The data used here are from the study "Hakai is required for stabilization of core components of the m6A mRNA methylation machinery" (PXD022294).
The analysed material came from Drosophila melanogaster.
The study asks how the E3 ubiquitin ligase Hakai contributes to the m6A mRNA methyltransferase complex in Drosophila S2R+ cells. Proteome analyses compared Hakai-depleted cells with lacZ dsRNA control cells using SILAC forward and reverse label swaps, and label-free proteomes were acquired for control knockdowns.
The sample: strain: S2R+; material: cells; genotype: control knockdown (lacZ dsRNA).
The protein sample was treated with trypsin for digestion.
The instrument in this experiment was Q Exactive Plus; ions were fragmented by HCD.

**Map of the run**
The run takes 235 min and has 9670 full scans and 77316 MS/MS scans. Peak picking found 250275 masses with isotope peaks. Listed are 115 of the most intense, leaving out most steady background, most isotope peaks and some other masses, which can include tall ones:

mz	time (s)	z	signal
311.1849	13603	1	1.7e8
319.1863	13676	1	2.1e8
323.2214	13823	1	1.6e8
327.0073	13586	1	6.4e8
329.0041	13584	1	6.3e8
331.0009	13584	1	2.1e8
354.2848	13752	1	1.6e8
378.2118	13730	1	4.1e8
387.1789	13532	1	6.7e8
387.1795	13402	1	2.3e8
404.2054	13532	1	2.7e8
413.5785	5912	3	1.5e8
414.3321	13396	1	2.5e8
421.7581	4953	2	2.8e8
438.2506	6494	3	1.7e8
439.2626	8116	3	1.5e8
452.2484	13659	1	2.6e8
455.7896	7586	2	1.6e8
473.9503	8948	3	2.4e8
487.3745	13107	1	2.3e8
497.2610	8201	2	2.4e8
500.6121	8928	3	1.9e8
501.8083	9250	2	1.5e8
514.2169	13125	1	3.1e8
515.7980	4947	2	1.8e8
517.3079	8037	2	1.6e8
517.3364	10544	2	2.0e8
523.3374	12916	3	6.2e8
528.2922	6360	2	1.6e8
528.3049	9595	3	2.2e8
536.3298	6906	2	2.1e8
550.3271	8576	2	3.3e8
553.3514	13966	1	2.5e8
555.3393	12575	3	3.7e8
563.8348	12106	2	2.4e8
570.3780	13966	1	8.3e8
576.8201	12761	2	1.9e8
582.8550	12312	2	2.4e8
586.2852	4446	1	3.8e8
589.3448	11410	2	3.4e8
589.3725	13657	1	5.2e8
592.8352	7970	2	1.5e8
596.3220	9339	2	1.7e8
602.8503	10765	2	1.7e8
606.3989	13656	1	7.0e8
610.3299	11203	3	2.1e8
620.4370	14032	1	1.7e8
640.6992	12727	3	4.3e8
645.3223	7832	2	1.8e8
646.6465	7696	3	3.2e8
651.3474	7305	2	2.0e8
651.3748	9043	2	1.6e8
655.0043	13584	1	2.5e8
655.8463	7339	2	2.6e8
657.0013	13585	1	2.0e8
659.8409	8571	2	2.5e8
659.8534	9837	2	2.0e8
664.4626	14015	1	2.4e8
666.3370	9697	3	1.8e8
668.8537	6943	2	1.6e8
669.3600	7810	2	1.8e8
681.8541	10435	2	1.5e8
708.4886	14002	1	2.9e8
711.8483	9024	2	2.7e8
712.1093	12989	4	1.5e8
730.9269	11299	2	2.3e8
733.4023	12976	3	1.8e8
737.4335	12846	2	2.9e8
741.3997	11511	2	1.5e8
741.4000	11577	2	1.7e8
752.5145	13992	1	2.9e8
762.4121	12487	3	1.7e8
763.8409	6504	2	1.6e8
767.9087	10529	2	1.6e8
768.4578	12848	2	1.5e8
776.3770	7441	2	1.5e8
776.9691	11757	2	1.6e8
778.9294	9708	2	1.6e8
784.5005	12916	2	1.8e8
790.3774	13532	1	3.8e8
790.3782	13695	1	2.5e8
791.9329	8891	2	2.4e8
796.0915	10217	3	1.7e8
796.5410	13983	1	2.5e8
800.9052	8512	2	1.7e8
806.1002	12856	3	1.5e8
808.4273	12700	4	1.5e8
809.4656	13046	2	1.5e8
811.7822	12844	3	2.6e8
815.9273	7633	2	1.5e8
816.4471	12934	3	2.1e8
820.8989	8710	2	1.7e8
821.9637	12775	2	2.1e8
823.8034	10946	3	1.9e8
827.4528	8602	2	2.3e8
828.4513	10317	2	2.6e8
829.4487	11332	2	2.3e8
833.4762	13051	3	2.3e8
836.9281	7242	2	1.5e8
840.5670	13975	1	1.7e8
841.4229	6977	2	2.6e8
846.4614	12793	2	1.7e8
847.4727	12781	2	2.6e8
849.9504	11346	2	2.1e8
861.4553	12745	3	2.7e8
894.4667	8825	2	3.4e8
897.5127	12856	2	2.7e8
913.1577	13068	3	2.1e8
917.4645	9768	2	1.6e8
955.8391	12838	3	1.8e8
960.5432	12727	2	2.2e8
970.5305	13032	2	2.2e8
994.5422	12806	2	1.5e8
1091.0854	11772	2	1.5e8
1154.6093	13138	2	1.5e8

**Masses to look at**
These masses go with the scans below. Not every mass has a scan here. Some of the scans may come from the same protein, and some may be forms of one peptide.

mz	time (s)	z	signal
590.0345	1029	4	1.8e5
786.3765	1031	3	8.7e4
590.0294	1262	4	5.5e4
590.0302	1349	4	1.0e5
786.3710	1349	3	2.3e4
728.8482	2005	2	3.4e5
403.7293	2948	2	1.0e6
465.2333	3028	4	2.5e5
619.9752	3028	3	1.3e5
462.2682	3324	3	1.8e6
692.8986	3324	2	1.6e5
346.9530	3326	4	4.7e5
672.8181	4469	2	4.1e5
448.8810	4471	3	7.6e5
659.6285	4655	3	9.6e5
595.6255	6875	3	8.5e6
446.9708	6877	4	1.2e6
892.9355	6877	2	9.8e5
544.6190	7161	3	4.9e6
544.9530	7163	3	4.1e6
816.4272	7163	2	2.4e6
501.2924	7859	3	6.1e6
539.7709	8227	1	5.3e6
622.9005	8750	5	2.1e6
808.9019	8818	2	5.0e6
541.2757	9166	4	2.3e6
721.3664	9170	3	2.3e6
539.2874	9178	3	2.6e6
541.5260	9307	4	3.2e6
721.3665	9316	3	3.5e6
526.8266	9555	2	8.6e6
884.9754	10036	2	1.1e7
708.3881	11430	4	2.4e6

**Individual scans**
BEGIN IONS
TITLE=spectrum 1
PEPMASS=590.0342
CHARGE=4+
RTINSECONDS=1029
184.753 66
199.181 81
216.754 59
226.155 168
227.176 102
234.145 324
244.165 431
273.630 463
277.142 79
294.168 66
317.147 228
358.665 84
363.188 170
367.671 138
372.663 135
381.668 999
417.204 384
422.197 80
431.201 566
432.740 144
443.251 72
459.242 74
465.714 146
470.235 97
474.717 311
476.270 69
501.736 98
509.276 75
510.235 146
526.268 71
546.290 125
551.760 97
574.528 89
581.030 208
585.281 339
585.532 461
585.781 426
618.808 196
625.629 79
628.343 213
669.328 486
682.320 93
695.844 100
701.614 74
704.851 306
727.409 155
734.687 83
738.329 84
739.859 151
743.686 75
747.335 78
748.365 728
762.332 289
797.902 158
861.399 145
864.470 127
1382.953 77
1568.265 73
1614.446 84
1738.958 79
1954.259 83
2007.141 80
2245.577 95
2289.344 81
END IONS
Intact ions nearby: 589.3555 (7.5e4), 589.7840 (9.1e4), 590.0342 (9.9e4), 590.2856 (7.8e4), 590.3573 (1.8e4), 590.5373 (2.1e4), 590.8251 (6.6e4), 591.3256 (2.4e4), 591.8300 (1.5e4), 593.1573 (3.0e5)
Assignments: 244.165 is y2 | 628.343 is y5 | 727.409 is y6 | 864.470 is y7 | 432.740 is y7(2+) | 618.808 is y11(2+) | 669.328 is y12(2+) | 704.851 is y13(2+) | 470.235 is y13(3+) | 748.365 is y14(2+) | 797.902 is y15(2+) | 294.168 is b2 | 273.630 is b4(2+) | 317.147 is b5(2+) | 762.332 is b6 | 381.668 is b6(2+) | 861.399 is b7 | 431.201 is b7(2+) | 474.717 is b8(2+) | 510.235 is b9(2+) | 226.155 is y2-H2O | 695.844 is y13-H2O(2+) | 739.859 is y14-NH3(2+) | 277.142 is b2-NH3 | 372.663 is b6-H2O(2+) | 422.197 is b7-H2O(2+) | 465.714 is b8-H2O(2+) | 551.760 is b10-H2O(2+) | 585.281 is prec-H2O(4+) | 585.532 is prec-NH3(4+) | 585.781 is prec-NH3(4+)+i
Hits:
1. HRHDSEVSATNNGSHVQQQPK via the M+1 peak - almost certain
From: RE03681p (Q6AWL1)

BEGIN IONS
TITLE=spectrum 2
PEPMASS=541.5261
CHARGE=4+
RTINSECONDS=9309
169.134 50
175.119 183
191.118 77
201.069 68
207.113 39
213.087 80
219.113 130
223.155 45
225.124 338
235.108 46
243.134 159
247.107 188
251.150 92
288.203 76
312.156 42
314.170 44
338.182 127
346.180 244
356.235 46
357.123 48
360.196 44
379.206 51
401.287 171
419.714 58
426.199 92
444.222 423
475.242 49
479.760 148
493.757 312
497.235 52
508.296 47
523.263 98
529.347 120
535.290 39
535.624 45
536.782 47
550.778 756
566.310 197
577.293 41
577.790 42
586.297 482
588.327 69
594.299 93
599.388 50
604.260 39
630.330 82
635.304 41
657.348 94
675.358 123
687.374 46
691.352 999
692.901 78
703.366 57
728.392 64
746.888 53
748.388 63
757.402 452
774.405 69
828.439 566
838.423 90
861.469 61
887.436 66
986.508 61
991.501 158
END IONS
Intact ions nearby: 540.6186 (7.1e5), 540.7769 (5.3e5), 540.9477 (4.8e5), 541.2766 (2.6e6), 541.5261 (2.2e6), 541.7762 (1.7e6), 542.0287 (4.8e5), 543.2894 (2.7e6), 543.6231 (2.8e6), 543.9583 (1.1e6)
Assignments: 175.119 is y1 | 288.203 is y2 | 401.287 is y3 | 529.347 is y4 | 757.402 is y5 | 379.206 is y5(2+) | 828.439 is y6 | 991.501 is y7 | 251.150 is b2 | 338.182 is b3 | 475.242 is b4 | 588.327 is b5 | 675.358 is b6 | 887.436 is b8 | 444.222 is b8(2+) | 986.508 is b9 | 493.757 is b9(2+) | 550.778 is b10(2+) | 586.297 is b11(2+) | 523.263 is y8-NH3(2+) | 657.348 is b6-H2O | 577.293 is b11-H2O(2+) | 223.155 is a2 | 207.113 is internal AY-CO | 213.087 is internal PD | 235.108 is internal AY | 312.156 is internal PDV | 357.123 is internal C(nem)Q | 426.199 is internal PDVN | 497.235 is internal PDVNA | 577.790 is b11-H2O(2+)+i
Hits:
1. HLSHLSPDVNAYAC(nem)QLIR via the M+1 peak - almost certain
From: RE03681p (Q6AWL1)

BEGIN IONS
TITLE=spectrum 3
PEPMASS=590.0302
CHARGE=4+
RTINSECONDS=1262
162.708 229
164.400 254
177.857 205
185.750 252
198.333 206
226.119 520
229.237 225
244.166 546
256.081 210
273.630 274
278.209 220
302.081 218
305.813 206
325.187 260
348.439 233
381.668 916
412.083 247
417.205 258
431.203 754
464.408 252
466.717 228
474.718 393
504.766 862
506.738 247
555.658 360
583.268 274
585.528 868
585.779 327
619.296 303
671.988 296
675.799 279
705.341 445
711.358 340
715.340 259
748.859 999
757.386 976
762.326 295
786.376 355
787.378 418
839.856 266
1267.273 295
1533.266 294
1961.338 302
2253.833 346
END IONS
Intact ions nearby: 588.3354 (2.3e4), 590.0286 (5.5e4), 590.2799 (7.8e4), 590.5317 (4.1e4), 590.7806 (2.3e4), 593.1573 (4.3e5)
Assignments: 244.166 is y2 | 504.766 is y9(2+) | 619.296 is y11(2+) | 705.341 is y13(2+) | 748.859 is y14(2+) | 273.630 is b4(2+) | 762.326 is b6 | 381.668 is b6(2+) | 431.203 is b7(2+) | 474.718 is b8(2+) | 585.528 is prec-H2O(4+) | 585.779 is prec-NH3(4+) | 786.376 is prec(3+) | 226.119 is internal QP
Hits:
1. HRHDSEVSATNN(deam)GSHVQQQPK - more likely than not
2. HRHDSEVSATN(deam)NGSHVQQQPK - less likely
The peaks do not settle the modification site.
From: RE03681p (Q6AWL1)

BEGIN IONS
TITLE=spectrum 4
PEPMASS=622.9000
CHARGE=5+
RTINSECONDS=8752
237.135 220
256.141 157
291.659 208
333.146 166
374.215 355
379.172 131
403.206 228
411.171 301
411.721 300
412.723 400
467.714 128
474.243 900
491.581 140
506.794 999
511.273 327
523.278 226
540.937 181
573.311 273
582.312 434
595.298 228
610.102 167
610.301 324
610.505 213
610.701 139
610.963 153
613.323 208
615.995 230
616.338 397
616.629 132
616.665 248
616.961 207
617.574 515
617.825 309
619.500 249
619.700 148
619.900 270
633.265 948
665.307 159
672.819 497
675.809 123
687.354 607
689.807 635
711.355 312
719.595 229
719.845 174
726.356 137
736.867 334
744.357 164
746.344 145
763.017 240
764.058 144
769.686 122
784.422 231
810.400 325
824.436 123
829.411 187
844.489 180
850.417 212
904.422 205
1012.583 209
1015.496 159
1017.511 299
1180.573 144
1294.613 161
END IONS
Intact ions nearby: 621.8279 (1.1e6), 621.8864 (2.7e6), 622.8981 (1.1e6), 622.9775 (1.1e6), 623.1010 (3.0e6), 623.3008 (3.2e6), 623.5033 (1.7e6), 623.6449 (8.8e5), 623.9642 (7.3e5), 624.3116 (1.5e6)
Assignments: 374.215 is y3 | 511.273 is y4 | 256.141 is y4(2+) | 582.312 is y5 | 291.659 is y5(2+) | 711.355 is y6 | 824.436 is y7 | 412.723 is y7(2+) | 672.819 is y12(2+) | 736.867 is y13(2+) | 491.581 is y13(3+) | 810.400 is y14(2+) | 615.995 is y16(3+) | 726.356 is y19(3+) | 764.058 is y20(3+) | 237.135 is b2 | 411.171 is b7(2+) | 467.714 is b8(2+) | 633.265 is b11(2+) | 689.807 is b12(2+) | 746.344 is b13(2+) | 763.017 is b20(3+) | 610.102 is prec-CH4SO(5+) | 619.500 is prec-NH3(5+) | 610.301 is prec-CH4SO(5+)+i | 610.505 is prec-CH4SO(5+)+2i | 610.701 is prec-CH4SO(5+)+3i | 619.700 is prec-NH3(5+)+i | 619.900 is prec-NH3(5+)+2i
Hits:
1. HVGM(ox)DHQLSEDLIFKGNFSDLEAHAQR - almost certain
From: RE03681p (Q6AWL1)

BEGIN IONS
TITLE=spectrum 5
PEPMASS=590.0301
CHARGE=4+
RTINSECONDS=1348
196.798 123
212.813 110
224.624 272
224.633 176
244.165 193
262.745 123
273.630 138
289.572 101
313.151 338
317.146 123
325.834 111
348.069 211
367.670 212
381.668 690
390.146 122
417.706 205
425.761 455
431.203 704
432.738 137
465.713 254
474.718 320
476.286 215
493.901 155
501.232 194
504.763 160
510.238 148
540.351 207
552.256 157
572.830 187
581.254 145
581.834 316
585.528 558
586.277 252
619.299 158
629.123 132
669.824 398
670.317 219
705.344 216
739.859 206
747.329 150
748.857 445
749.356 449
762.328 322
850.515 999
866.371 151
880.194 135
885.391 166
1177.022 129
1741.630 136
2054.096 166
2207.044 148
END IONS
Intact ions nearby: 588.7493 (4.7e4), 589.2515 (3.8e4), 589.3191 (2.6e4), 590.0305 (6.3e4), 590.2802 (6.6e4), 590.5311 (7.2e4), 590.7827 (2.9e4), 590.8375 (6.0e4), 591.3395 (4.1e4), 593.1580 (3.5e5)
Assignments: 244.165 is y2 | 432.738 is y7(2+) | 504.763 is y9(2+) | 619.299 is y11(2+) | 669.824 is y12(2+) | 705.344 is y13(2+) | 748.857 is y14(2+) | 273.630 is b4(2+) | 317.146 is b5(2+) | 762.328 is b6 | 381.668 is b6(2+) | 431.203 is b7(2+) | 474.718 is b8(2+) | 510.238 is b9(2+) | 747.329 is b14(2+) | 739.859 is y14-H2O(2+) | 465.713 is b8-H2O(2+) | 501.232 is b9-H2O(2+) | 585.528 is prec-H2O(4+) | 749.356 is y14(2+)+i
Hits:
1. HRHDSEVSATNN(deam)GSHVQQQPK - highly likely
2. HRHDSEVSATN(deam)NGSHVQQQPK - less likely
The peaks do not settle the modification site.
From: RE03681p (Q6AWL1)

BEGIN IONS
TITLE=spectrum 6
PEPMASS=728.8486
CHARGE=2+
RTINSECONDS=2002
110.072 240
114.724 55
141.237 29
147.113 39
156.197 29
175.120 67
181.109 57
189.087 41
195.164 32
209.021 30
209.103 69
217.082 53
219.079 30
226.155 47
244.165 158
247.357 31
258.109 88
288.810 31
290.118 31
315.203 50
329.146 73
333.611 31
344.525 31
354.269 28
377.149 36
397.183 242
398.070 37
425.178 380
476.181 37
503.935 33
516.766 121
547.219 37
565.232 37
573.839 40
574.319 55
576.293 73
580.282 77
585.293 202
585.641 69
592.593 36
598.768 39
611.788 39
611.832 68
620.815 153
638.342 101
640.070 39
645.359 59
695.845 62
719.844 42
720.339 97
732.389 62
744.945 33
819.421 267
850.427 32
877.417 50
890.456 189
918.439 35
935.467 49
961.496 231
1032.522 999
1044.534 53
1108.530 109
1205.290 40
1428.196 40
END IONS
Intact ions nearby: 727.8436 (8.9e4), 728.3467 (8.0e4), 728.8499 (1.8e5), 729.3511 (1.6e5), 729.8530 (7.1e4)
Assignments: 175.120 is y1 | 580.282 is y5 | 935.467 is y8 | 1032.522 is y9 | 516.766 is y9(2+) | 585.293 is y10(2+) | 620.815 is y11(2+) | 217.082 is b2 | 425.178 is b4 | 877.417 is b8 | 918.439 is y8-NH3 | 189.087 is a2 | 397.183 is a4 | 719.844 is prec-H2O(2+) | 720.339 is prec-NH3(2+) | 181.109 is internal AH-CO | 209.103 is internal AH | 110.072 is Imm-H
Hits:
1. SEAHPQQVGYQGR - almost certain
From: RE03681p (Q6AWL1)
Probably co-isolated: TSSAM(ox)AASSASATAPK (2+, m/z 727.84): 147.113 is y1 | 244.165 is y2 | 315.203 is y3 | 565.232 is b6 | 574.319 is y6 | 645.359 is y7 | 732.389 is y8 | 819.421 is y9 | 890.456 is y10 | 961.496 is y11 | 1108.530 is y12

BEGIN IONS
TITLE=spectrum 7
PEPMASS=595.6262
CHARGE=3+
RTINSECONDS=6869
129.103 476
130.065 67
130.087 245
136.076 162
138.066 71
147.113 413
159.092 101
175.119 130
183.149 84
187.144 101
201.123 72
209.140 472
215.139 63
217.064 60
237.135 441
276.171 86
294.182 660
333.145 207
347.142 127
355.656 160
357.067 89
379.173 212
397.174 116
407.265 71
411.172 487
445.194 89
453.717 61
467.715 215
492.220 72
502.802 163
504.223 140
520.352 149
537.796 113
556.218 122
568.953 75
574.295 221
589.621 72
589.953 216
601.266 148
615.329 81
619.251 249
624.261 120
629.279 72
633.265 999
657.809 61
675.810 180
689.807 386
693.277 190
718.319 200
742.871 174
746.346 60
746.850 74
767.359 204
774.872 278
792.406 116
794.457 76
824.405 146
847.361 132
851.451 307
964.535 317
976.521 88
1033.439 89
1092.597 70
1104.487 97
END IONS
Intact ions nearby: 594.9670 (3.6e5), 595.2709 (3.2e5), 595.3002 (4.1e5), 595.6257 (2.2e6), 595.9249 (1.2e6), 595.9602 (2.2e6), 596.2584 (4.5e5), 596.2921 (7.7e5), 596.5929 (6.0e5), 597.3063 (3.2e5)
Against scan 4, this peptide measures about 1325.61 Da lighter. Recurring here: that scan's b2, b7(2+), b8(2+), b11(2+), b12(2+) and b13(2+).
Assignments: 147.113 is y1 | 294.182 is y2 | 407.265 is y3 | 520.352 is y4 | 851.451 is y7 | 964.535 is y8 | 1092.597 is y9 | 615.329 is y10(2+) | 774.872 is y13(2+) | 824.405 is y14(2+) | 237.135 is b2 | 556.218 is b5 | 693.277 is b6 | 347.142 is b6(2+) | 411.172 is b7(2+) | 467.715 is b8(2+) | 633.265 is b11(2+) | 689.807 is b12(2+) | 746.346 is b13(2+) | 129.103 is y1-H2O | 130.087 is y1-NH3 | 276.171 is y2-H2O | 537.796 is y9-H2O(2+) | 742.871 is y13-CH4SO(2+) | 792.406 is y14-CH4SO(2+) | 492.220 is b5-CH4SO | 629.279 is b6-CH4SO | 624.261 is b11-H2O(2+) | 209.140 is a2 | 574.295 is prec-CH4SO(3+) | 589.621 is prec-H2O(3+) | 589.953 is prec-NH3(3+) | 201.123 is internal LS | 445.194 is internal LSED | 746.850 is b13(2+)+i
Hits:
1. HVGM(ox)DHQLSEDLIFK - almost certain
From: RE03681p (Q6AWL1)
Probably co-isolated: M(ox)NEYKAWEVDTC(nem)R (3+, m/z 595.92): 175.119 is y1 | 504.223 is y3 | 619.251 is y4 | 718.319 is y5 | 847.361 is y6 | 1033.439 is y7

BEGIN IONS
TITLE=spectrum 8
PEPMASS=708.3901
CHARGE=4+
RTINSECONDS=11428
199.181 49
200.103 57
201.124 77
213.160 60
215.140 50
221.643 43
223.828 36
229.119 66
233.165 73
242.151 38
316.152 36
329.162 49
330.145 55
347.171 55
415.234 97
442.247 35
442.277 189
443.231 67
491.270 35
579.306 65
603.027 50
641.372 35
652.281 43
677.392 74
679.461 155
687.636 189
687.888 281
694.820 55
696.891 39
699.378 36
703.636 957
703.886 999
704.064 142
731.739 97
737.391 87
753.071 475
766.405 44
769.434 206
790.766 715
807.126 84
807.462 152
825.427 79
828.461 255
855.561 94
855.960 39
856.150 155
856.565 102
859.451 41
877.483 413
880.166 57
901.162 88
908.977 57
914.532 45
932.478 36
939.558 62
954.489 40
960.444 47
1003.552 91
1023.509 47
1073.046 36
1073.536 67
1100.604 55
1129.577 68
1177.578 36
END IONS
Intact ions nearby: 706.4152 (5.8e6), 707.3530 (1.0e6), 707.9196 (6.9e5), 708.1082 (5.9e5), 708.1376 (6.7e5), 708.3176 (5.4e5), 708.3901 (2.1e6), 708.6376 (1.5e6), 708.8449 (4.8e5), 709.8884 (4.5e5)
Assignments: 442.277 is y4 | 221.643 is y4(2+) | 603.027 is y16(3+) | 641.372 is y17(3+) | 704.064 is y19(3+) | 753.071 is y20(3+) | 790.766 is y21(3+) | 828.461 is y22(3+) | 877.483 is y23(3+) | 901.162 is y24(3+) | 200.103 is b2 | 347.171 is b3 | 1003.552 is y18-NH3(2+) | 329.162 is b3-H2O | 330.145 is b3-NH3 | 442.247 is b4-H2O | 443.231 is b4-NH3 | 1023.509 is b18-NH3(2+) | 1073.046 is b19-NH3(2+) | 1129.577 is b20-NH3(2+) | 703.636 is prec-H2O(4+) | 703.886 is prec-NH3(4+) | 213.160 is internal IV
Hits:
1. QAFIIM(ox)STDREALERDGIVLLPVAR via the M+1 peak - more likely than not
From: RE03681p (Q6AWL1), if the peptide is right

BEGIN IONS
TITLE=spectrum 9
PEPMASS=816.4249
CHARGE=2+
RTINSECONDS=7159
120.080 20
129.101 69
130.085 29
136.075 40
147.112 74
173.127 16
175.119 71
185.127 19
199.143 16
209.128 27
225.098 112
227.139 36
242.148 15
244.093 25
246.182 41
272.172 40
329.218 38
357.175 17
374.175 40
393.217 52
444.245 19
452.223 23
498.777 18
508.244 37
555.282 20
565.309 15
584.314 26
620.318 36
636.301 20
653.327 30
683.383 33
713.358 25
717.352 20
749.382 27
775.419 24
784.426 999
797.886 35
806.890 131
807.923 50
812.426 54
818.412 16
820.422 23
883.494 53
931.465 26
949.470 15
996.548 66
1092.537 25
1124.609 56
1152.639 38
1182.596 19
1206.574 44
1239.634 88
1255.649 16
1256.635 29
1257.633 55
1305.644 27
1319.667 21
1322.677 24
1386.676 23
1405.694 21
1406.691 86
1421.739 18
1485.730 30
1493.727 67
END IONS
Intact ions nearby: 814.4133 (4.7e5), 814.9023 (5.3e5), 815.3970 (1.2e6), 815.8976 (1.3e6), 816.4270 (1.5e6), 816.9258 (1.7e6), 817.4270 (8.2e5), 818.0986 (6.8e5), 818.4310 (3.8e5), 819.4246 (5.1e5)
Assignments: 147.112 is y1 | 246.182 is y2 | 393.217 is y3 | 508.244 is y4 | 636.301 is y5 | 749.382 is y6 | 820.422 is y7 | 949.470 is y8 | 185.127 is b2 | 584.314 is b5 | 683.383 is b6 | 812.426 is b7 | 996.548 is b9 | 498.777 is b9(2+) | 1124.609 is b10 | 1239.634 is b11 | 620.318 is b11(2+) | 1386.676 is b12 | 1485.730 is b13 | 129.101 is y1-H2O | 130.085 is y1-NH3 | 329.218 is y3-CH4SO | 444.245 is y4-CH4SO | 1322.677 is b12-CH4SO | 1421.739 is b13-CH4SO | 784.426 is a7 | 357.175 is internal LQD
Hits:
1. ALRNEVEALQDM(ox)VK - almost certain
From: RE03681p (Q6AWL1)

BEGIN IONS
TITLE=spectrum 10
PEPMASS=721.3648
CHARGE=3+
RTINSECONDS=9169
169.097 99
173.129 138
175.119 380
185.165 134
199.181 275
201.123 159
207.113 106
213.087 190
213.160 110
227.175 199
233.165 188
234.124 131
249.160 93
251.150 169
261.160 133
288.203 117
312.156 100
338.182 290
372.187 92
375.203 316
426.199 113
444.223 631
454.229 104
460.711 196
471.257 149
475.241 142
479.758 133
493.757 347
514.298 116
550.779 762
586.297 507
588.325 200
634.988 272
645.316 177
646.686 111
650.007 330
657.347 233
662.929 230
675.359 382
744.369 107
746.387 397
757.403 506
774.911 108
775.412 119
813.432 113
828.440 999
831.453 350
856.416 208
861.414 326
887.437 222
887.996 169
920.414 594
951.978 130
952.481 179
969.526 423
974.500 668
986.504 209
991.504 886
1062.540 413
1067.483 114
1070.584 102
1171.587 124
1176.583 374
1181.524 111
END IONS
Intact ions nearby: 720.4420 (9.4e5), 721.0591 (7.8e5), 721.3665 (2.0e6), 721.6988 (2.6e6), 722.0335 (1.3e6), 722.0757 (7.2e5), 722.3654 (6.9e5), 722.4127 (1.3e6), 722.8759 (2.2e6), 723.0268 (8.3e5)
Assignments: 175.119 is y1 | 288.203 is y2 | 757.403 is y5 | 828.440 is y6 | 991.504 is y7 | 1062.540 is y8 | 1176.583 is y9 | 744.369 is y12(2+) | 251.150 is b2 | 338.182 is b3 | 475.241 is b4 | 588.325 is b5 | 675.359 is b6 | 887.437 is b8 | 444.223 is b8(2+) | 986.504 is b9 | 493.757 is b9(2+) | 550.779 is b10(2+) | 1171.587 is b11 | 586.297 is b11(2+) | 657.347 is b6-H2O | 173.129 is internal LS-CO | 199.181 is internal LI-CO | 201.123 is internal LS | 213.087 is internal PD | 227.175 is internal LI | 312.156 is internal PDV | 426.199 is internal PDVN
Hits:
1. HLSHLSPDVNAYAC(nem)QLIR - almost certain
From: RE03681p (Q6AWL1)

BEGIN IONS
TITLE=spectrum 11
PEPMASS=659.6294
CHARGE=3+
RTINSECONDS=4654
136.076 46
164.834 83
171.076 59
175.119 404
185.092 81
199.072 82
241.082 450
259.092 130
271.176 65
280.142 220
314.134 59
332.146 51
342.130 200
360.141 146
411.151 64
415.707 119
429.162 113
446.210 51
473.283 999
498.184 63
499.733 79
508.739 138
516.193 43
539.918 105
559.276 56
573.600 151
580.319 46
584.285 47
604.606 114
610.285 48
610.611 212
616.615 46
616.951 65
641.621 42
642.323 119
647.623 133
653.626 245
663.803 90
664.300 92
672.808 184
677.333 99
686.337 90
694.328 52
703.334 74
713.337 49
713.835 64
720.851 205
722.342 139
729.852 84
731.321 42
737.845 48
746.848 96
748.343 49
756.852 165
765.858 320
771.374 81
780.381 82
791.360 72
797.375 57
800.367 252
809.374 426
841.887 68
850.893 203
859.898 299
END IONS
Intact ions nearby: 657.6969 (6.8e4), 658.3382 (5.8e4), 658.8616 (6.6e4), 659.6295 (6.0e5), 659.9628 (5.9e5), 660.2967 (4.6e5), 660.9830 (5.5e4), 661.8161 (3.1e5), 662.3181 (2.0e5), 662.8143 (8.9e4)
Assignments: 175.119 is y1 | 559.276 is y3 | 280.142 is y3(2+) | 415.707 is y5(2+) | 508.739 is y7(2+) | 672.808 is y10(2+) | 722.342 is y11(2+) | 765.858 is y12(2+) | 809.374 is y13(2+) | 539.918 is y13(3+) | 859.898 is y14(2+) | 573.600 is y14(3+) | 616.615 is y15(3+) | 259.092 is b2 | 360.141 is b3 | 499.733 is y7-H2O(2+) | 663.803 is y10-H2O(2+) | 664.300 is y10-NH3(2+) | 713.337 is y11-H2O(2+) | 713.835 is y11-NH3(2+) | 756.852 is y12-H2O(2+) | 800.367 is y13-H2O(2+) | 850.893 is y14-H2O(2+) | 241.082 is b2-H2O | 342.130 is b3-H2O | 429.162 is b4-H2O | 516.193 is b5-H2O | 332.146 is a3 | 653.626 is prec-H2O(3+) | 616.951 is y15(3+)+i
Hits:
1. (ac)-SETSSVNVDADRDC(nem)RR - almost certain
From: RE03681p (Q6AWL1)

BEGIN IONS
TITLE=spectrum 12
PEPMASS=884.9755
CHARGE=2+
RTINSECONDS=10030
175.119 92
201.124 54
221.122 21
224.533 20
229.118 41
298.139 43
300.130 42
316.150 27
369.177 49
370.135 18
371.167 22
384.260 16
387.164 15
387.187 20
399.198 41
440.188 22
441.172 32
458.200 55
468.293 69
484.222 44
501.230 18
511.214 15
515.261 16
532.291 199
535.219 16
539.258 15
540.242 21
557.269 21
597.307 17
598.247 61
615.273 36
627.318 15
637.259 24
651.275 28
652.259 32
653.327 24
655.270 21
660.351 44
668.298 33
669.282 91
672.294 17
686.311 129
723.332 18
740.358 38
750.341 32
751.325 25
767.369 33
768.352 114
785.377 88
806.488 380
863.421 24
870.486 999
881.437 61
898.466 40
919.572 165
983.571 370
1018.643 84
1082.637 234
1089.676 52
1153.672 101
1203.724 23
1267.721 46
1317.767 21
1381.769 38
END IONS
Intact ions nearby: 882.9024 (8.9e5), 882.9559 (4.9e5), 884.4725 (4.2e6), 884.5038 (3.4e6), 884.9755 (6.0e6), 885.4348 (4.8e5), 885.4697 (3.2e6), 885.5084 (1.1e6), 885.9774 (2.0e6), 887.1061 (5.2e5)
Assignments: 175.119 is y1 | 532.291 is y4 | 660.351 is y5 | 870.486 is y7 | 983.571 is y8 | 1082.637 is y9 | 1153.672 is y10 | 1267.721 is y11 | 1381.769 is y12 | 229.118 is b2 | 316.150 is b3 | 387.187 is b4 | 501.230 is b5 | 615.273 is b6 | 686.311 is b7 | 785.377 is b8 | 898.466 is b9 | 468.293 is y4-CH4SO | 515.261 is y4-NH3 | 806.488 is y7-CH4SO | 919.572 is y8-CH4SO | 1018.643 is y9-CH4SO | 1089.676 is y10-CH4SO | 1203.724 is y11-CH4SO | 1317.767 is y12-CH4SO | 298.139 is b3-H2O | 369.177 is b4-H2O | 598.247 is b6-NH3 | 668.298 is b7-H2O | 669.282 is b7-NH3 | 767.369 is b8-H2O | 768.352 is b8-NH3 | 881.437 is b9-NH3 | 201.124 is a2 | 300.130 is internal ANN | 371.167 is internal ANNA | 387.164 is internal SANN | 399.198 is internal NNAV
Hits:
1. DLSANNAVIPLQPLM(ox)R via the M+1 peak - almost certain
From: RE03681p (Q6AWL1)

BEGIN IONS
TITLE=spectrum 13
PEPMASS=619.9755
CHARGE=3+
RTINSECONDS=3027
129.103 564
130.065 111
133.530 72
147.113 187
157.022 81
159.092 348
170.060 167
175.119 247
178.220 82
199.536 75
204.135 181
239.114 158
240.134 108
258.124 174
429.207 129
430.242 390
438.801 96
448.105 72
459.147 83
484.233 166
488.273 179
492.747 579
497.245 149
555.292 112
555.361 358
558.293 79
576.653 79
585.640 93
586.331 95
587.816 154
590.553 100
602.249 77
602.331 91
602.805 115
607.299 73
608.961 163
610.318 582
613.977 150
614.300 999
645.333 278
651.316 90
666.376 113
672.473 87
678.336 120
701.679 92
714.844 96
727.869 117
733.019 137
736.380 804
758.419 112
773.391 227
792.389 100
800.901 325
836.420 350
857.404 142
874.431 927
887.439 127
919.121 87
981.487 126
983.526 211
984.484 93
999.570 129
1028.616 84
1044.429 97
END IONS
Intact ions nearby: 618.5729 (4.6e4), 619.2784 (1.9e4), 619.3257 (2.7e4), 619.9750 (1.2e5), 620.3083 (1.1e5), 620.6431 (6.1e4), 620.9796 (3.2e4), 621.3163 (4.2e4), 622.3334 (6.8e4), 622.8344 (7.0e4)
Assignments: 175.119 is y1 | 430.242 is y4 | 645.333 is y6 | 773.391 is y7 | 887.439 is y8 | 984.484 is y9 | 492.747 is y9(2+) | 736.380 is y13(2+) | 800.901 is y14(2+) | 836.420 is y15(2+) | 258.124 is b2 | 874.431 is b7 | 607.299 is b10(2+) | 714.844 is b12(2+) | 484.233 is y9-NH3(2+) | 727.869 is y13-NH3(2+) | 792.389 is y14-NH3(2+) | 857.404 is b7-NH3 | 429.207 is b7-NH3(2+) | 613.977 is prec-H2O(3+) | 614.300 is prec-NH3(3+) | 488.273 is internal PRPH | 159.092 is Imm-W
Hits:
1. WAEPRPHPNQSQPSAR - almost certain
From: RE03681p (Q6AWL1)

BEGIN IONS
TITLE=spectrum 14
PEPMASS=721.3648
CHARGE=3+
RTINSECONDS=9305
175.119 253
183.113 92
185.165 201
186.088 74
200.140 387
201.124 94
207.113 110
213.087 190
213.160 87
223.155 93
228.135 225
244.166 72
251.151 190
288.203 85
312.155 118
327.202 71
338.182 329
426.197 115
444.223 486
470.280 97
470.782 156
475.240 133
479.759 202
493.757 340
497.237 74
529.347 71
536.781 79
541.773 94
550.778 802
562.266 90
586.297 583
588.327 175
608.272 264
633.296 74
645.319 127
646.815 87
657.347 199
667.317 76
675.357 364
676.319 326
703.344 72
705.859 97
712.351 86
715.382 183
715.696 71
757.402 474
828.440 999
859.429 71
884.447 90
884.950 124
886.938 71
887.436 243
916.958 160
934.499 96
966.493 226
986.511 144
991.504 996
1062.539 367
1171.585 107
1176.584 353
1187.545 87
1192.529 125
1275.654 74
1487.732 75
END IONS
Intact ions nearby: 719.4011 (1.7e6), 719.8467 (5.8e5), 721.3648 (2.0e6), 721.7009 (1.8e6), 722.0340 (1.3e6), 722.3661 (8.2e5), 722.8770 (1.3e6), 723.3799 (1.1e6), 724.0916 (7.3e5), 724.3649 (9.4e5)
The same precursor as scan 10, but 2 min later. The peaks in common include that scan's b11(2+), y1, y2, y5, y6, y7, y8 and y9.
Assignments: 175.119 is y1 | 288.203 is y2 | 529.347 is y4 | 757.402 is y5 | 828.440 is y6 | 991.504 is y7 | 1062.539 is y8 | 1176.584 is y9 | 1275.654 is y10 | 1487.732 is y12 | 251.151 is b2 | 338.182 is b3 | 475.240 is b4 | 588.327 is b5 | 675.357 is b6 | 887.436 is b8 | 444.223 is b8(2+) | 986.511 is b9 | 493.757 is b9(2+) | 550.778 is b10(2+) | 1171.585 is b11 | 586.297 is b11(2+) | 703.344 is b13(2+) | 657.347 is b6-H2O | 541.773 is b10-H2O(2+) | 223.155 is a2 | 715.696 is prec-NH3(3+) | 183.113 is internal LS-H2O | 186.088 is internal NA | 201.124 is internal LS | 213.087 is internal PD | 312.155 is internal PDV | 426.197 is internal PDVN | 497.237 is internal PDVNA
Hits:
1. HLSHLSPDVNAYAC(nem)QLIR - almost certain
From: RE03681p (Q6AWL1)

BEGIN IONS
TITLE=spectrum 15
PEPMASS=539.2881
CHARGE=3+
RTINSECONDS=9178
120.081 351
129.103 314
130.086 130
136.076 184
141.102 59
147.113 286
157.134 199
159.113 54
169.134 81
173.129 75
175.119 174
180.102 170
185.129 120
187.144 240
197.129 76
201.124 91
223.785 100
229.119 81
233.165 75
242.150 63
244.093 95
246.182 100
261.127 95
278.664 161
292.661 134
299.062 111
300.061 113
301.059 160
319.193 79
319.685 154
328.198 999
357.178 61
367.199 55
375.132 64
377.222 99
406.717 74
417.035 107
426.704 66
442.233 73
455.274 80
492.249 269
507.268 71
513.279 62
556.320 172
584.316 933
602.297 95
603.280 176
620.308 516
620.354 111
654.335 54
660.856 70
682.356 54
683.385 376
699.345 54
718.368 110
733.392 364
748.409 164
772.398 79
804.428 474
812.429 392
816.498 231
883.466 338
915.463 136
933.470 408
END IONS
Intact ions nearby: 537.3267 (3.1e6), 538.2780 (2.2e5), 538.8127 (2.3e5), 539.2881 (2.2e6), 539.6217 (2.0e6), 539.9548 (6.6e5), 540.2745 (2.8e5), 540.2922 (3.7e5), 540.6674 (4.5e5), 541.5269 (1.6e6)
Relative to scan 9, this peptide measures about 15.99 Da lighter. Recurring here: that scan's b2, b5, b6, b7, y1 and y2. Shifted by that mass: scan 9's y3 to 377.222, y4 to 492.249, y5 to 620.308, y6 to 733.392, y7 to 804.428.
Assignments: 147.113 is y1 | 246.182 is y2 | 377.222 is y3 | 492.249 is y4 | 620.308 is y5 | 733.392 is y6 | 367.199 is y6(2+) | 804.428 is y7 | 933.470 is y8 | 185.129 is b2 | 455.274 is b4 | 584.316 is b5 | 292.661 is b5(2+) | 683.385 is b6 | 812.429 is b7 | 406.717 is b7(2+) | 883.466 is b8 | 442.233 is b8(2+) | 129.103 is y1-H2O | 130.086 is y1-NH3 | 602.297 is y5-H2O | 603.280 is y5-NH3 | 915.463 is y8-H2O | 157.134 is a2 | 556.320 is a5 | 201.124 is internal EV-CO | 229.119 is internal EV | 242.150 is internal LQ | 244.093 is internal NE | 357.178 is internal LQD | 375.132 is internal QDM | 513.279 is internal LRNE
Hits:
1. ALRNEVEALQDMVK - almost certain
From: RE03681p (Q6AWL1)

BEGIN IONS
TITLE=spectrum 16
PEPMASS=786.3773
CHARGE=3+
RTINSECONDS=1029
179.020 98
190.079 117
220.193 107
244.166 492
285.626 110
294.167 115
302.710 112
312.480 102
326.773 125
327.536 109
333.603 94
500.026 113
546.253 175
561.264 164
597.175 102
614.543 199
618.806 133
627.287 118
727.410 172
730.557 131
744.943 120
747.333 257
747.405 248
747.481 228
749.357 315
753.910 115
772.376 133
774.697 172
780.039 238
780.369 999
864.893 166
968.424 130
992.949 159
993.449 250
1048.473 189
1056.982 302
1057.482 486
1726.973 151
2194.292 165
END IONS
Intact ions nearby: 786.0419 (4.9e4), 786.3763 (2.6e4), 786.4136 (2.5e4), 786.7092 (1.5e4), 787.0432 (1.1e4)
Assignments: 244.166 is y2 | 727.410 is y6 | 618.806 is y11(2+) | 294.167 is b2 | 546.253 is b4 | 864.893 is b16(2+) | 992.949 is b18(2+) | 1056.982 is b19(2+) | 1048.473 is b19-NH3(2+) | 780.039 is prec-H2O(3+) | 780.369 is prec-NH3(3+) | 993.449 is b18(2+)+i | 1057.482 is b19(2+)+i
Hits:
1. HRHDSEVSATNNGSHVQQQPK via the M+1 peak - highly likely
From: RE03681p (Q6AWL1)

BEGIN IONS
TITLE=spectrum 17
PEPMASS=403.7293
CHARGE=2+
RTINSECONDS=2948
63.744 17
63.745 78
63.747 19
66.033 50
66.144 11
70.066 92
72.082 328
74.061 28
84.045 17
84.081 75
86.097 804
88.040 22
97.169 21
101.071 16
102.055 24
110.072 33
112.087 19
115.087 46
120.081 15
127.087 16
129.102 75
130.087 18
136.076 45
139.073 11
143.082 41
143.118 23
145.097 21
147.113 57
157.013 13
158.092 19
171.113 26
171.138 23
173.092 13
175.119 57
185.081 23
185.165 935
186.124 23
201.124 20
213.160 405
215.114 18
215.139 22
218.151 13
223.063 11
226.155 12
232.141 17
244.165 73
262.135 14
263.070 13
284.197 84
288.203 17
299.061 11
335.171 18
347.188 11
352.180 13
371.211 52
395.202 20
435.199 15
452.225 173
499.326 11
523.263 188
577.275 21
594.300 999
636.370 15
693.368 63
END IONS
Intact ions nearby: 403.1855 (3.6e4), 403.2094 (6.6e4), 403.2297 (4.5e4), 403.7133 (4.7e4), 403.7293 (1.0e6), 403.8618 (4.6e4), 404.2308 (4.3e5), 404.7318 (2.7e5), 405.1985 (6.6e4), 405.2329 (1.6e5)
Assignments: 175.119 is y1 | 232.141 is y2 | 395.202 is y3 | 452.225 is y4 | 523.263 is y5 | 262.135 is y5(2+) | 594.300 is y6 | 693.368 is y7 | 347.188 is y7(2+) | 213.160 is b2 | 284.197 is b3 | 158.092 is y1-NH3 | 215.114 is y2-NH3 | 435.199 is y4-NH3 | 577.275 is y6-NH3 | 185.165 is a2 | 115.087 is internal AA-CO | 143.082 is internal AA | 143.118 is internal VA-CO | 171.113 is internal VA | 72.082 is Imm-V | 86.097 is Imm-L/I | 112.087 is Imm-R-NH3 | 136.076 is Imm-Y
Hits:
1. LVAAGYGR - almost certain
From: RE03681p (Q6AWL1)

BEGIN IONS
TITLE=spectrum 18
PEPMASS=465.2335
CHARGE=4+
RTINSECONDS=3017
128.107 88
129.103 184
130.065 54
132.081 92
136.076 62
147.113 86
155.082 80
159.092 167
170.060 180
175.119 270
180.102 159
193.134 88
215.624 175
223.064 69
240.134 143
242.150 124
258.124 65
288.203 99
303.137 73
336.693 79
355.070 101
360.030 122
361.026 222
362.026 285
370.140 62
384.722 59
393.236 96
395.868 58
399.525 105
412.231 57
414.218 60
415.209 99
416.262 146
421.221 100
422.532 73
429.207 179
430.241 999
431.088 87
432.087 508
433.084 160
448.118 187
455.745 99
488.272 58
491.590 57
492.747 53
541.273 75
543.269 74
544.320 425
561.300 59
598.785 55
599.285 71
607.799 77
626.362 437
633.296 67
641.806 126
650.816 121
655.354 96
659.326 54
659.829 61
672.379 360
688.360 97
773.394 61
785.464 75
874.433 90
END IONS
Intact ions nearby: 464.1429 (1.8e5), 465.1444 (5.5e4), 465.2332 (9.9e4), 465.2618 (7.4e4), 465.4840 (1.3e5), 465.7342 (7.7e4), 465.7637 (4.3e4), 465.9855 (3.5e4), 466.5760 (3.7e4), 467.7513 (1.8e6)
Same neutral mass as scan 13, in a different charge state and at about the same time. The peaks in common include scan 13's b2, b7, y1, y4, y7 and y9(2+).
Assignments: 175.119 is y1 | 430.241 is y4 | 215.624 is y4(2+) | 773.394 is y7 | 492.747 is y9(2+) | 258.124 is b2 | 874.433 is b7 | 543.269 is b9(2+) | 650.816 is b11(2+) | 412.231 is y4-H2O | 541.273 is y5-NH3 | 429.207 is b7-NH3(2+) | 598.785 is b10-NH3(2+) | 641.806 is b11-H2O(2+) | 488.272 is internal PRPH | 159.092 is Imm-W | 599.285 is b10-NH3(2+)+i
Hits:
1. WAEPRPHPNQSQPSAR - highly likely
From: RE03681p (Q6AWL1)

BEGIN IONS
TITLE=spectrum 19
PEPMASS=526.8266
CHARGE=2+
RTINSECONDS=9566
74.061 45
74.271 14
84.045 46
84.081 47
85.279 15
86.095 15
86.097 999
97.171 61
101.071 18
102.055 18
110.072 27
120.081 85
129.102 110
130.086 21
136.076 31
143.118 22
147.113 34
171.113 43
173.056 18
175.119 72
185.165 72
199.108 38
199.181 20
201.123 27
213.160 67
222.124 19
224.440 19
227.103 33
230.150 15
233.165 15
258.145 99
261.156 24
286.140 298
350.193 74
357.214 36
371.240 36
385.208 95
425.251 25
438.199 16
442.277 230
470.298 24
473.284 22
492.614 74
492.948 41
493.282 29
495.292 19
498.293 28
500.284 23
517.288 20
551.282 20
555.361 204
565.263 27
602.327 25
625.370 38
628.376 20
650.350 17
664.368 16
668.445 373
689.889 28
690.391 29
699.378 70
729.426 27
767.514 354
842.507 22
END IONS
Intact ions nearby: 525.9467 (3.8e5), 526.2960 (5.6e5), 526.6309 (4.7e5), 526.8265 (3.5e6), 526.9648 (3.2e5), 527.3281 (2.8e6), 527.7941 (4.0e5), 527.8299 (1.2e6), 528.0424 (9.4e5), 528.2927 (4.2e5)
Assignments: 175.119 is y1 | 442.277 is y4 | 555.361 is y5 | 668.445 is y6 | 767.514 is y7 | 173.056 is b2 | 286.140 is b3 | 385.208 is b4 | 498.293 is b5 | 425.251 is y4-NH3 | 258.145 is a3 | 357.214 is a4 | 470.298 is a5 | 143.118 is internal GI-CO | 171.113 is internal GI | 185.165 is internal IV-CO | 213.160 is internal IV | 86.097 is Imm-L/I
Hits:
1. DGIVLLPVAR - almost certain
From: RE03681p (Q6AWL1)

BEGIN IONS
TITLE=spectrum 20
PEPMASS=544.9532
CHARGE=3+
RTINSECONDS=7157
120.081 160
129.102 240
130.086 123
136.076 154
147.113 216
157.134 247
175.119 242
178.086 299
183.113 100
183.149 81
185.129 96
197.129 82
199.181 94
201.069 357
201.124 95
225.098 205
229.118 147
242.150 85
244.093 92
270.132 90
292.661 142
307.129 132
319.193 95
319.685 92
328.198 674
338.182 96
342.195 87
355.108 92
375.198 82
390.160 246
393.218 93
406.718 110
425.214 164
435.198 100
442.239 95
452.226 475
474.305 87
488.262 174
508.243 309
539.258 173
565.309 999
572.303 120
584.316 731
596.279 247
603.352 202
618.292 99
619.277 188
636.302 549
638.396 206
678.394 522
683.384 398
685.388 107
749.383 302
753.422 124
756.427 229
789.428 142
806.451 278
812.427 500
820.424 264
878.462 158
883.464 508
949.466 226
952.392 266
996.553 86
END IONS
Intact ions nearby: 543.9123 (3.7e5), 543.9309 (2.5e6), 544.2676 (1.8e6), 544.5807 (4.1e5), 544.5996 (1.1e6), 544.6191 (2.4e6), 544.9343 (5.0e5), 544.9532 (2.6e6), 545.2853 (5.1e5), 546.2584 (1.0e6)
Assignments: 147.113 is y1 | 393.218 is y3 | 508.243 is y4 | 636.302 is y5 | 749.383 is y6 | 375.198 is y6(2+) | 820.424 is y7 | 949.466 is y8 | 185.129 is b2 | 584.316 is b5 | 292.661 is b5(2+) | 683.384 is b6 | 342.195 is b6(2+) | 812.427 is b7 | 406.718 is b7(2+) | 883.464 is b8 | 442.239 is b8(2+) | 996.553 is b9 | 129.102 is y1-H2O | 130.086 is y1-NH3 | 572.303 is y5-CH4SO | 618.292 is y5-H2O | 619.277 is y5-NH3 | 685.388 is y6-CH4SO | 756.427 is y7-CH4SO | 157.134 is a2
Hits:
1. ALRNEVEALQDM(ox)VK via the M+1 peak - almost certain
From: RE03681p (Q6AWL1)

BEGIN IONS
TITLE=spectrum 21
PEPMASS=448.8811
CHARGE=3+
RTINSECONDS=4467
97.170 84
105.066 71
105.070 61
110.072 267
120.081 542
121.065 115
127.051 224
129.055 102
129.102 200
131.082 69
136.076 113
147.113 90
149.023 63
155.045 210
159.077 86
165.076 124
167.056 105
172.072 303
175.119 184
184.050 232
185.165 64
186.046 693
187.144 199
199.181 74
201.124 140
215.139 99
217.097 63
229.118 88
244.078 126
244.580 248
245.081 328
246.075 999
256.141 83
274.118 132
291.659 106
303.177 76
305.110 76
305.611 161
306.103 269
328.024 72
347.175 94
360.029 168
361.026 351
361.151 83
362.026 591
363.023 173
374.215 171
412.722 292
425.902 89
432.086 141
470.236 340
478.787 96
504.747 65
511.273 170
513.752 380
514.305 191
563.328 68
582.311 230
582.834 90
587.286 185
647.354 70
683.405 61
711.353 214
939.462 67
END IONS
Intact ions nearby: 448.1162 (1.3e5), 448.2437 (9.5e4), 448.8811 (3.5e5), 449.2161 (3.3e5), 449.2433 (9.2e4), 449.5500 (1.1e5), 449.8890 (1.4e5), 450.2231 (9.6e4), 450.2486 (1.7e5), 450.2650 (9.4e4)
Against scan 4, the neutral mass is about 1765.84 Da lighter. Shared peaks include that scan's y3, y4, y4(2+), y5, y5(2+), y6 and y7(2+).
Assignments: 175.119 is y1 | 303.177 is y2 | 374.215 is y3 | 511.273 is y4 | 256.141 is y4(2+) | 582.311 is y5 | 291.659 is y5(2+) | 711.353 is y6 | 412.722 is y7(2+) | 939.462 is y8 | 470.236 is y8(2+) | 513.752 is y9(2+) | 587.286 is y10(2+) | 172.072 is b2 | 347.175 is y6-H2O(2+) | 504.747 is y9-H2O(2+) | 155.045 is b2-NH3 | 110.072 is Imm-H | 120.081 is Imm-F
Hits:
1. GNFSDLEAHAQR - almost certain
From: RE03681p (Q6AWL1)

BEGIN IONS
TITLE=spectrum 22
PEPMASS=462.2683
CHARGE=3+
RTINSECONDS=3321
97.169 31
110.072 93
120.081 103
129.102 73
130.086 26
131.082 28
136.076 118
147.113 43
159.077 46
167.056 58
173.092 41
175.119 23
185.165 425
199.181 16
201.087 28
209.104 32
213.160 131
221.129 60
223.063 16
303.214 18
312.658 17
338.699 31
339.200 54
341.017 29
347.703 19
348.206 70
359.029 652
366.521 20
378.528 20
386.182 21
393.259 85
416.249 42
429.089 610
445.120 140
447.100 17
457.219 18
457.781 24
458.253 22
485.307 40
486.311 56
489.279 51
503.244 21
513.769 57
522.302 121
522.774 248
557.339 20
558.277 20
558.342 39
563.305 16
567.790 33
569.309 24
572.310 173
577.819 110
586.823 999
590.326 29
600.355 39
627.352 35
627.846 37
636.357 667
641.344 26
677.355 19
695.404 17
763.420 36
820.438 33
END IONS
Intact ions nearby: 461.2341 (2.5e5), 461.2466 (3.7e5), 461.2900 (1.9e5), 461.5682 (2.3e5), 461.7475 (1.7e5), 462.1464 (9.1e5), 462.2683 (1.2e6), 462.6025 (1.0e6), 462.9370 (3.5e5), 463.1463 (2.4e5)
Assignments: 147.113 is y1 | 303.214 is y2 | 393.259 is y6(2+) | 457.781 is y7(2+) | 522.302 is y8(2+) | 586.823 is y9(2+) | 636.357 is y10(2+) | 213.160 is b2 | 129.102 is y1-H2O | 130.086 is y1-NH3 | 577.819 is y9-H2O(2+) | 627.352 is y10-H2O(2+) | 627.846 is y10-NH3(2+) | 185.165 is a2
Hits:
1. IVEEEIRVNRK - almost certain
From: RE03681p (Q6AWL1)

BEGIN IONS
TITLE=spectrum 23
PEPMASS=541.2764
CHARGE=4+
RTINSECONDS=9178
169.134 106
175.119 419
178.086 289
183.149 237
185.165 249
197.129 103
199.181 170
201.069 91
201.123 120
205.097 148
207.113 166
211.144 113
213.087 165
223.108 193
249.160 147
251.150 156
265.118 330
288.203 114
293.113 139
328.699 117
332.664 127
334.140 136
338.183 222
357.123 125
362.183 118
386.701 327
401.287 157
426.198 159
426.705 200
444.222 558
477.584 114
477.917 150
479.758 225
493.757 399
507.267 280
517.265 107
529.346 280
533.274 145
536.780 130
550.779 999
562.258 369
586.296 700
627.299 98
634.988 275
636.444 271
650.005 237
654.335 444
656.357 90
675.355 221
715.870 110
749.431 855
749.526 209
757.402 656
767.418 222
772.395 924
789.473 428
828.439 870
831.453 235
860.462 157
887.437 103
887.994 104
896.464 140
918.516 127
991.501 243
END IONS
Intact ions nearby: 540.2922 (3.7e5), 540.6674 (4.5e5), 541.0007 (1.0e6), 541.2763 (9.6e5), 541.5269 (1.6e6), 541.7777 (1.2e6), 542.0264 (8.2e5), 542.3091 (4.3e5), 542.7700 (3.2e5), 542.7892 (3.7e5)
The same neutral mass as scan 10, in a different charge state and at about the same time. Recurring here: that scan's b9(2+), b10(2+), b11(2+), y1, y2, y5, y6 and y7.
Assignments: 175.119 is y1 | 288.203 is y2 | 401.287 is y3 | 529.346 is y4 | 757.402 is y5 | 828.439 is y6 | 991.501 is y7 | 251.150 is b2 | 338.183 is b3 | 675.355 is b6 | 887.437 is b8 | 444.222 is b8(2+) | 493.757 is b9(2+) | 550.779 is b10(2+) | 586.296 is b11(2+) | 426.198 is internal PDVN
Hits:
1. HLSHLSPDVNAYAC(nem)QLIR - almost certain
From: RE03681p (Q6AWL1)
Probably co-isolated: IKAPIIIVPIGSQDR (3+, m/z 540.67): 562.258 is y5 | 636.444 is b6 | 749.526 is b7 | 772.395 is y7

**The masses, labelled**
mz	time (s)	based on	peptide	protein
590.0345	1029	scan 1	HRHDSEVSATNNGSHVQQQPK via the M+1 peak	RE03681p (Q6AWL1)
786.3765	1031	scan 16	HRHDSEVSATNNGSHVQQQPK via the M+1 peak	RE03681p (Q6AWL1)
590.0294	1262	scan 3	HRHDSEVSATNN(deam)GSHVQQQPK (site uncertain)	RE03681p (Q6AWL1)
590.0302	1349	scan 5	HRHDSEVSATNN(deam)GSHVQQQPK (site uncertain)	RE03681p (Q6AWL1)
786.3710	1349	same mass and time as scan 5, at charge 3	HRHDSEVSATNN(deam)GSHVQQQPK (site uncertain)	RE03681p (Q6AWL1)
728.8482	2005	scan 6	SEAHPQQVGYQGR	RE03681p (Q6AWL1)
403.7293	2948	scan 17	LVAAGYGR	RE03681p (Q6AWL1)
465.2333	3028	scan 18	WAEPRPHPNQSQPSAR	RE03681p (Q6AWL1)
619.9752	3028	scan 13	WAEPRPHPNQSQPSAR	RE03681p (Q6AWL1)
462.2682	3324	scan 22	IVEEEIRVNRK	RE03681p (Q6AWL1)
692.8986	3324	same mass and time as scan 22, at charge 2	IVEEEIRVNRK	RE03681p (Q6AWL1)
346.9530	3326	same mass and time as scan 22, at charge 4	IVEEEIRVNRK	RE03681p (Q6AWL1)
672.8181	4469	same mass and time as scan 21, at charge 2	GNFSDLEAHAQR	RE03681p (Q6AWL1)
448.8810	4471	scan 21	GNFSDLEAHAQR	RE03681p (Q6AWL1)
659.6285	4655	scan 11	(ac)-SETSSVNVDADRDC(nem)RR	RE03681p (Q6AWL1)
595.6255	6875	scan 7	HVGM(ox)DHQLSEDLIFK	RE03681p (Q6AWL1)
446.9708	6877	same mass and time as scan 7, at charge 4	HVGM(ox)DHQLSEDLIFK	RE03681p (Q6AWL1)
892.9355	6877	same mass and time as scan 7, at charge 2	HVGM(ox)DHQLSEDLIFK	RE03681p (Q6AWL1)
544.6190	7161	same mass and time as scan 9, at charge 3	ALRNEVEALQDM(ox)VK	RE03681p (Q6AWL1)
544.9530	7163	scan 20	ALRNEVEALQDM(ox)VK via the M+1 peak	RE03681p (Q6AWL1)
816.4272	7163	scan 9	ALRNEVEALQDM(ox)VK	RE03681p (Q6AWL1)
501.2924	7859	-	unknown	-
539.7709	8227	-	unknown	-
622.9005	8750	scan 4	HVGM(ox)DHQLSEDLIFKGNFSDLEAHAQR	RE03681p (Q6AWL1)
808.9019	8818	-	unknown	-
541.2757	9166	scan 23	HLSHLSPDVNAYAC(nem)QLIR	RE03681p (Q6AWL1)
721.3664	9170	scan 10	HLSHLSPDVNAYAC(nem)QLIR	RE03681p (Q6AWL1)
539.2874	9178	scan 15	ALRNEVEALQDMVK	RE03681p (Q6AWL1)
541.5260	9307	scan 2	HLSHLSPDVNAYAC(nem)QLIR via the M+1 peak	RE03681p (Q6AWL1)
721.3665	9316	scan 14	HLSHLSPDVNAYAC(nem)QLIR	RE03681p (Q6AWL1)
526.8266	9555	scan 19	DGIVLLPVAR	RE03681p (Q6AWL1)
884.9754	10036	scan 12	DLSANNAVIPLQPLM(ox)R via the M+1 peak	RE03681p (Q6AWL1)
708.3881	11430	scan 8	QAFIIM(ox)STDREALERDGIVLLPVAR via the M+1 peak (uncertain)	RE03681p (Q6AWL1), if the peptide is right

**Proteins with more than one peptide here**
- Scans 1, 2, 3, 4, 5, 6, 7, 9, 10, 11, 12, 13, 14, 15, 16, 17, 18, 19, 20, 21, 22 and 23: 13 peptides of RE03681p (Q6AWL1). These scans cover residues 14-29, 59-90, 156-187, 202-235, 275-320 and 339-348 of its 1044 residues. Scan 8 may belong here too.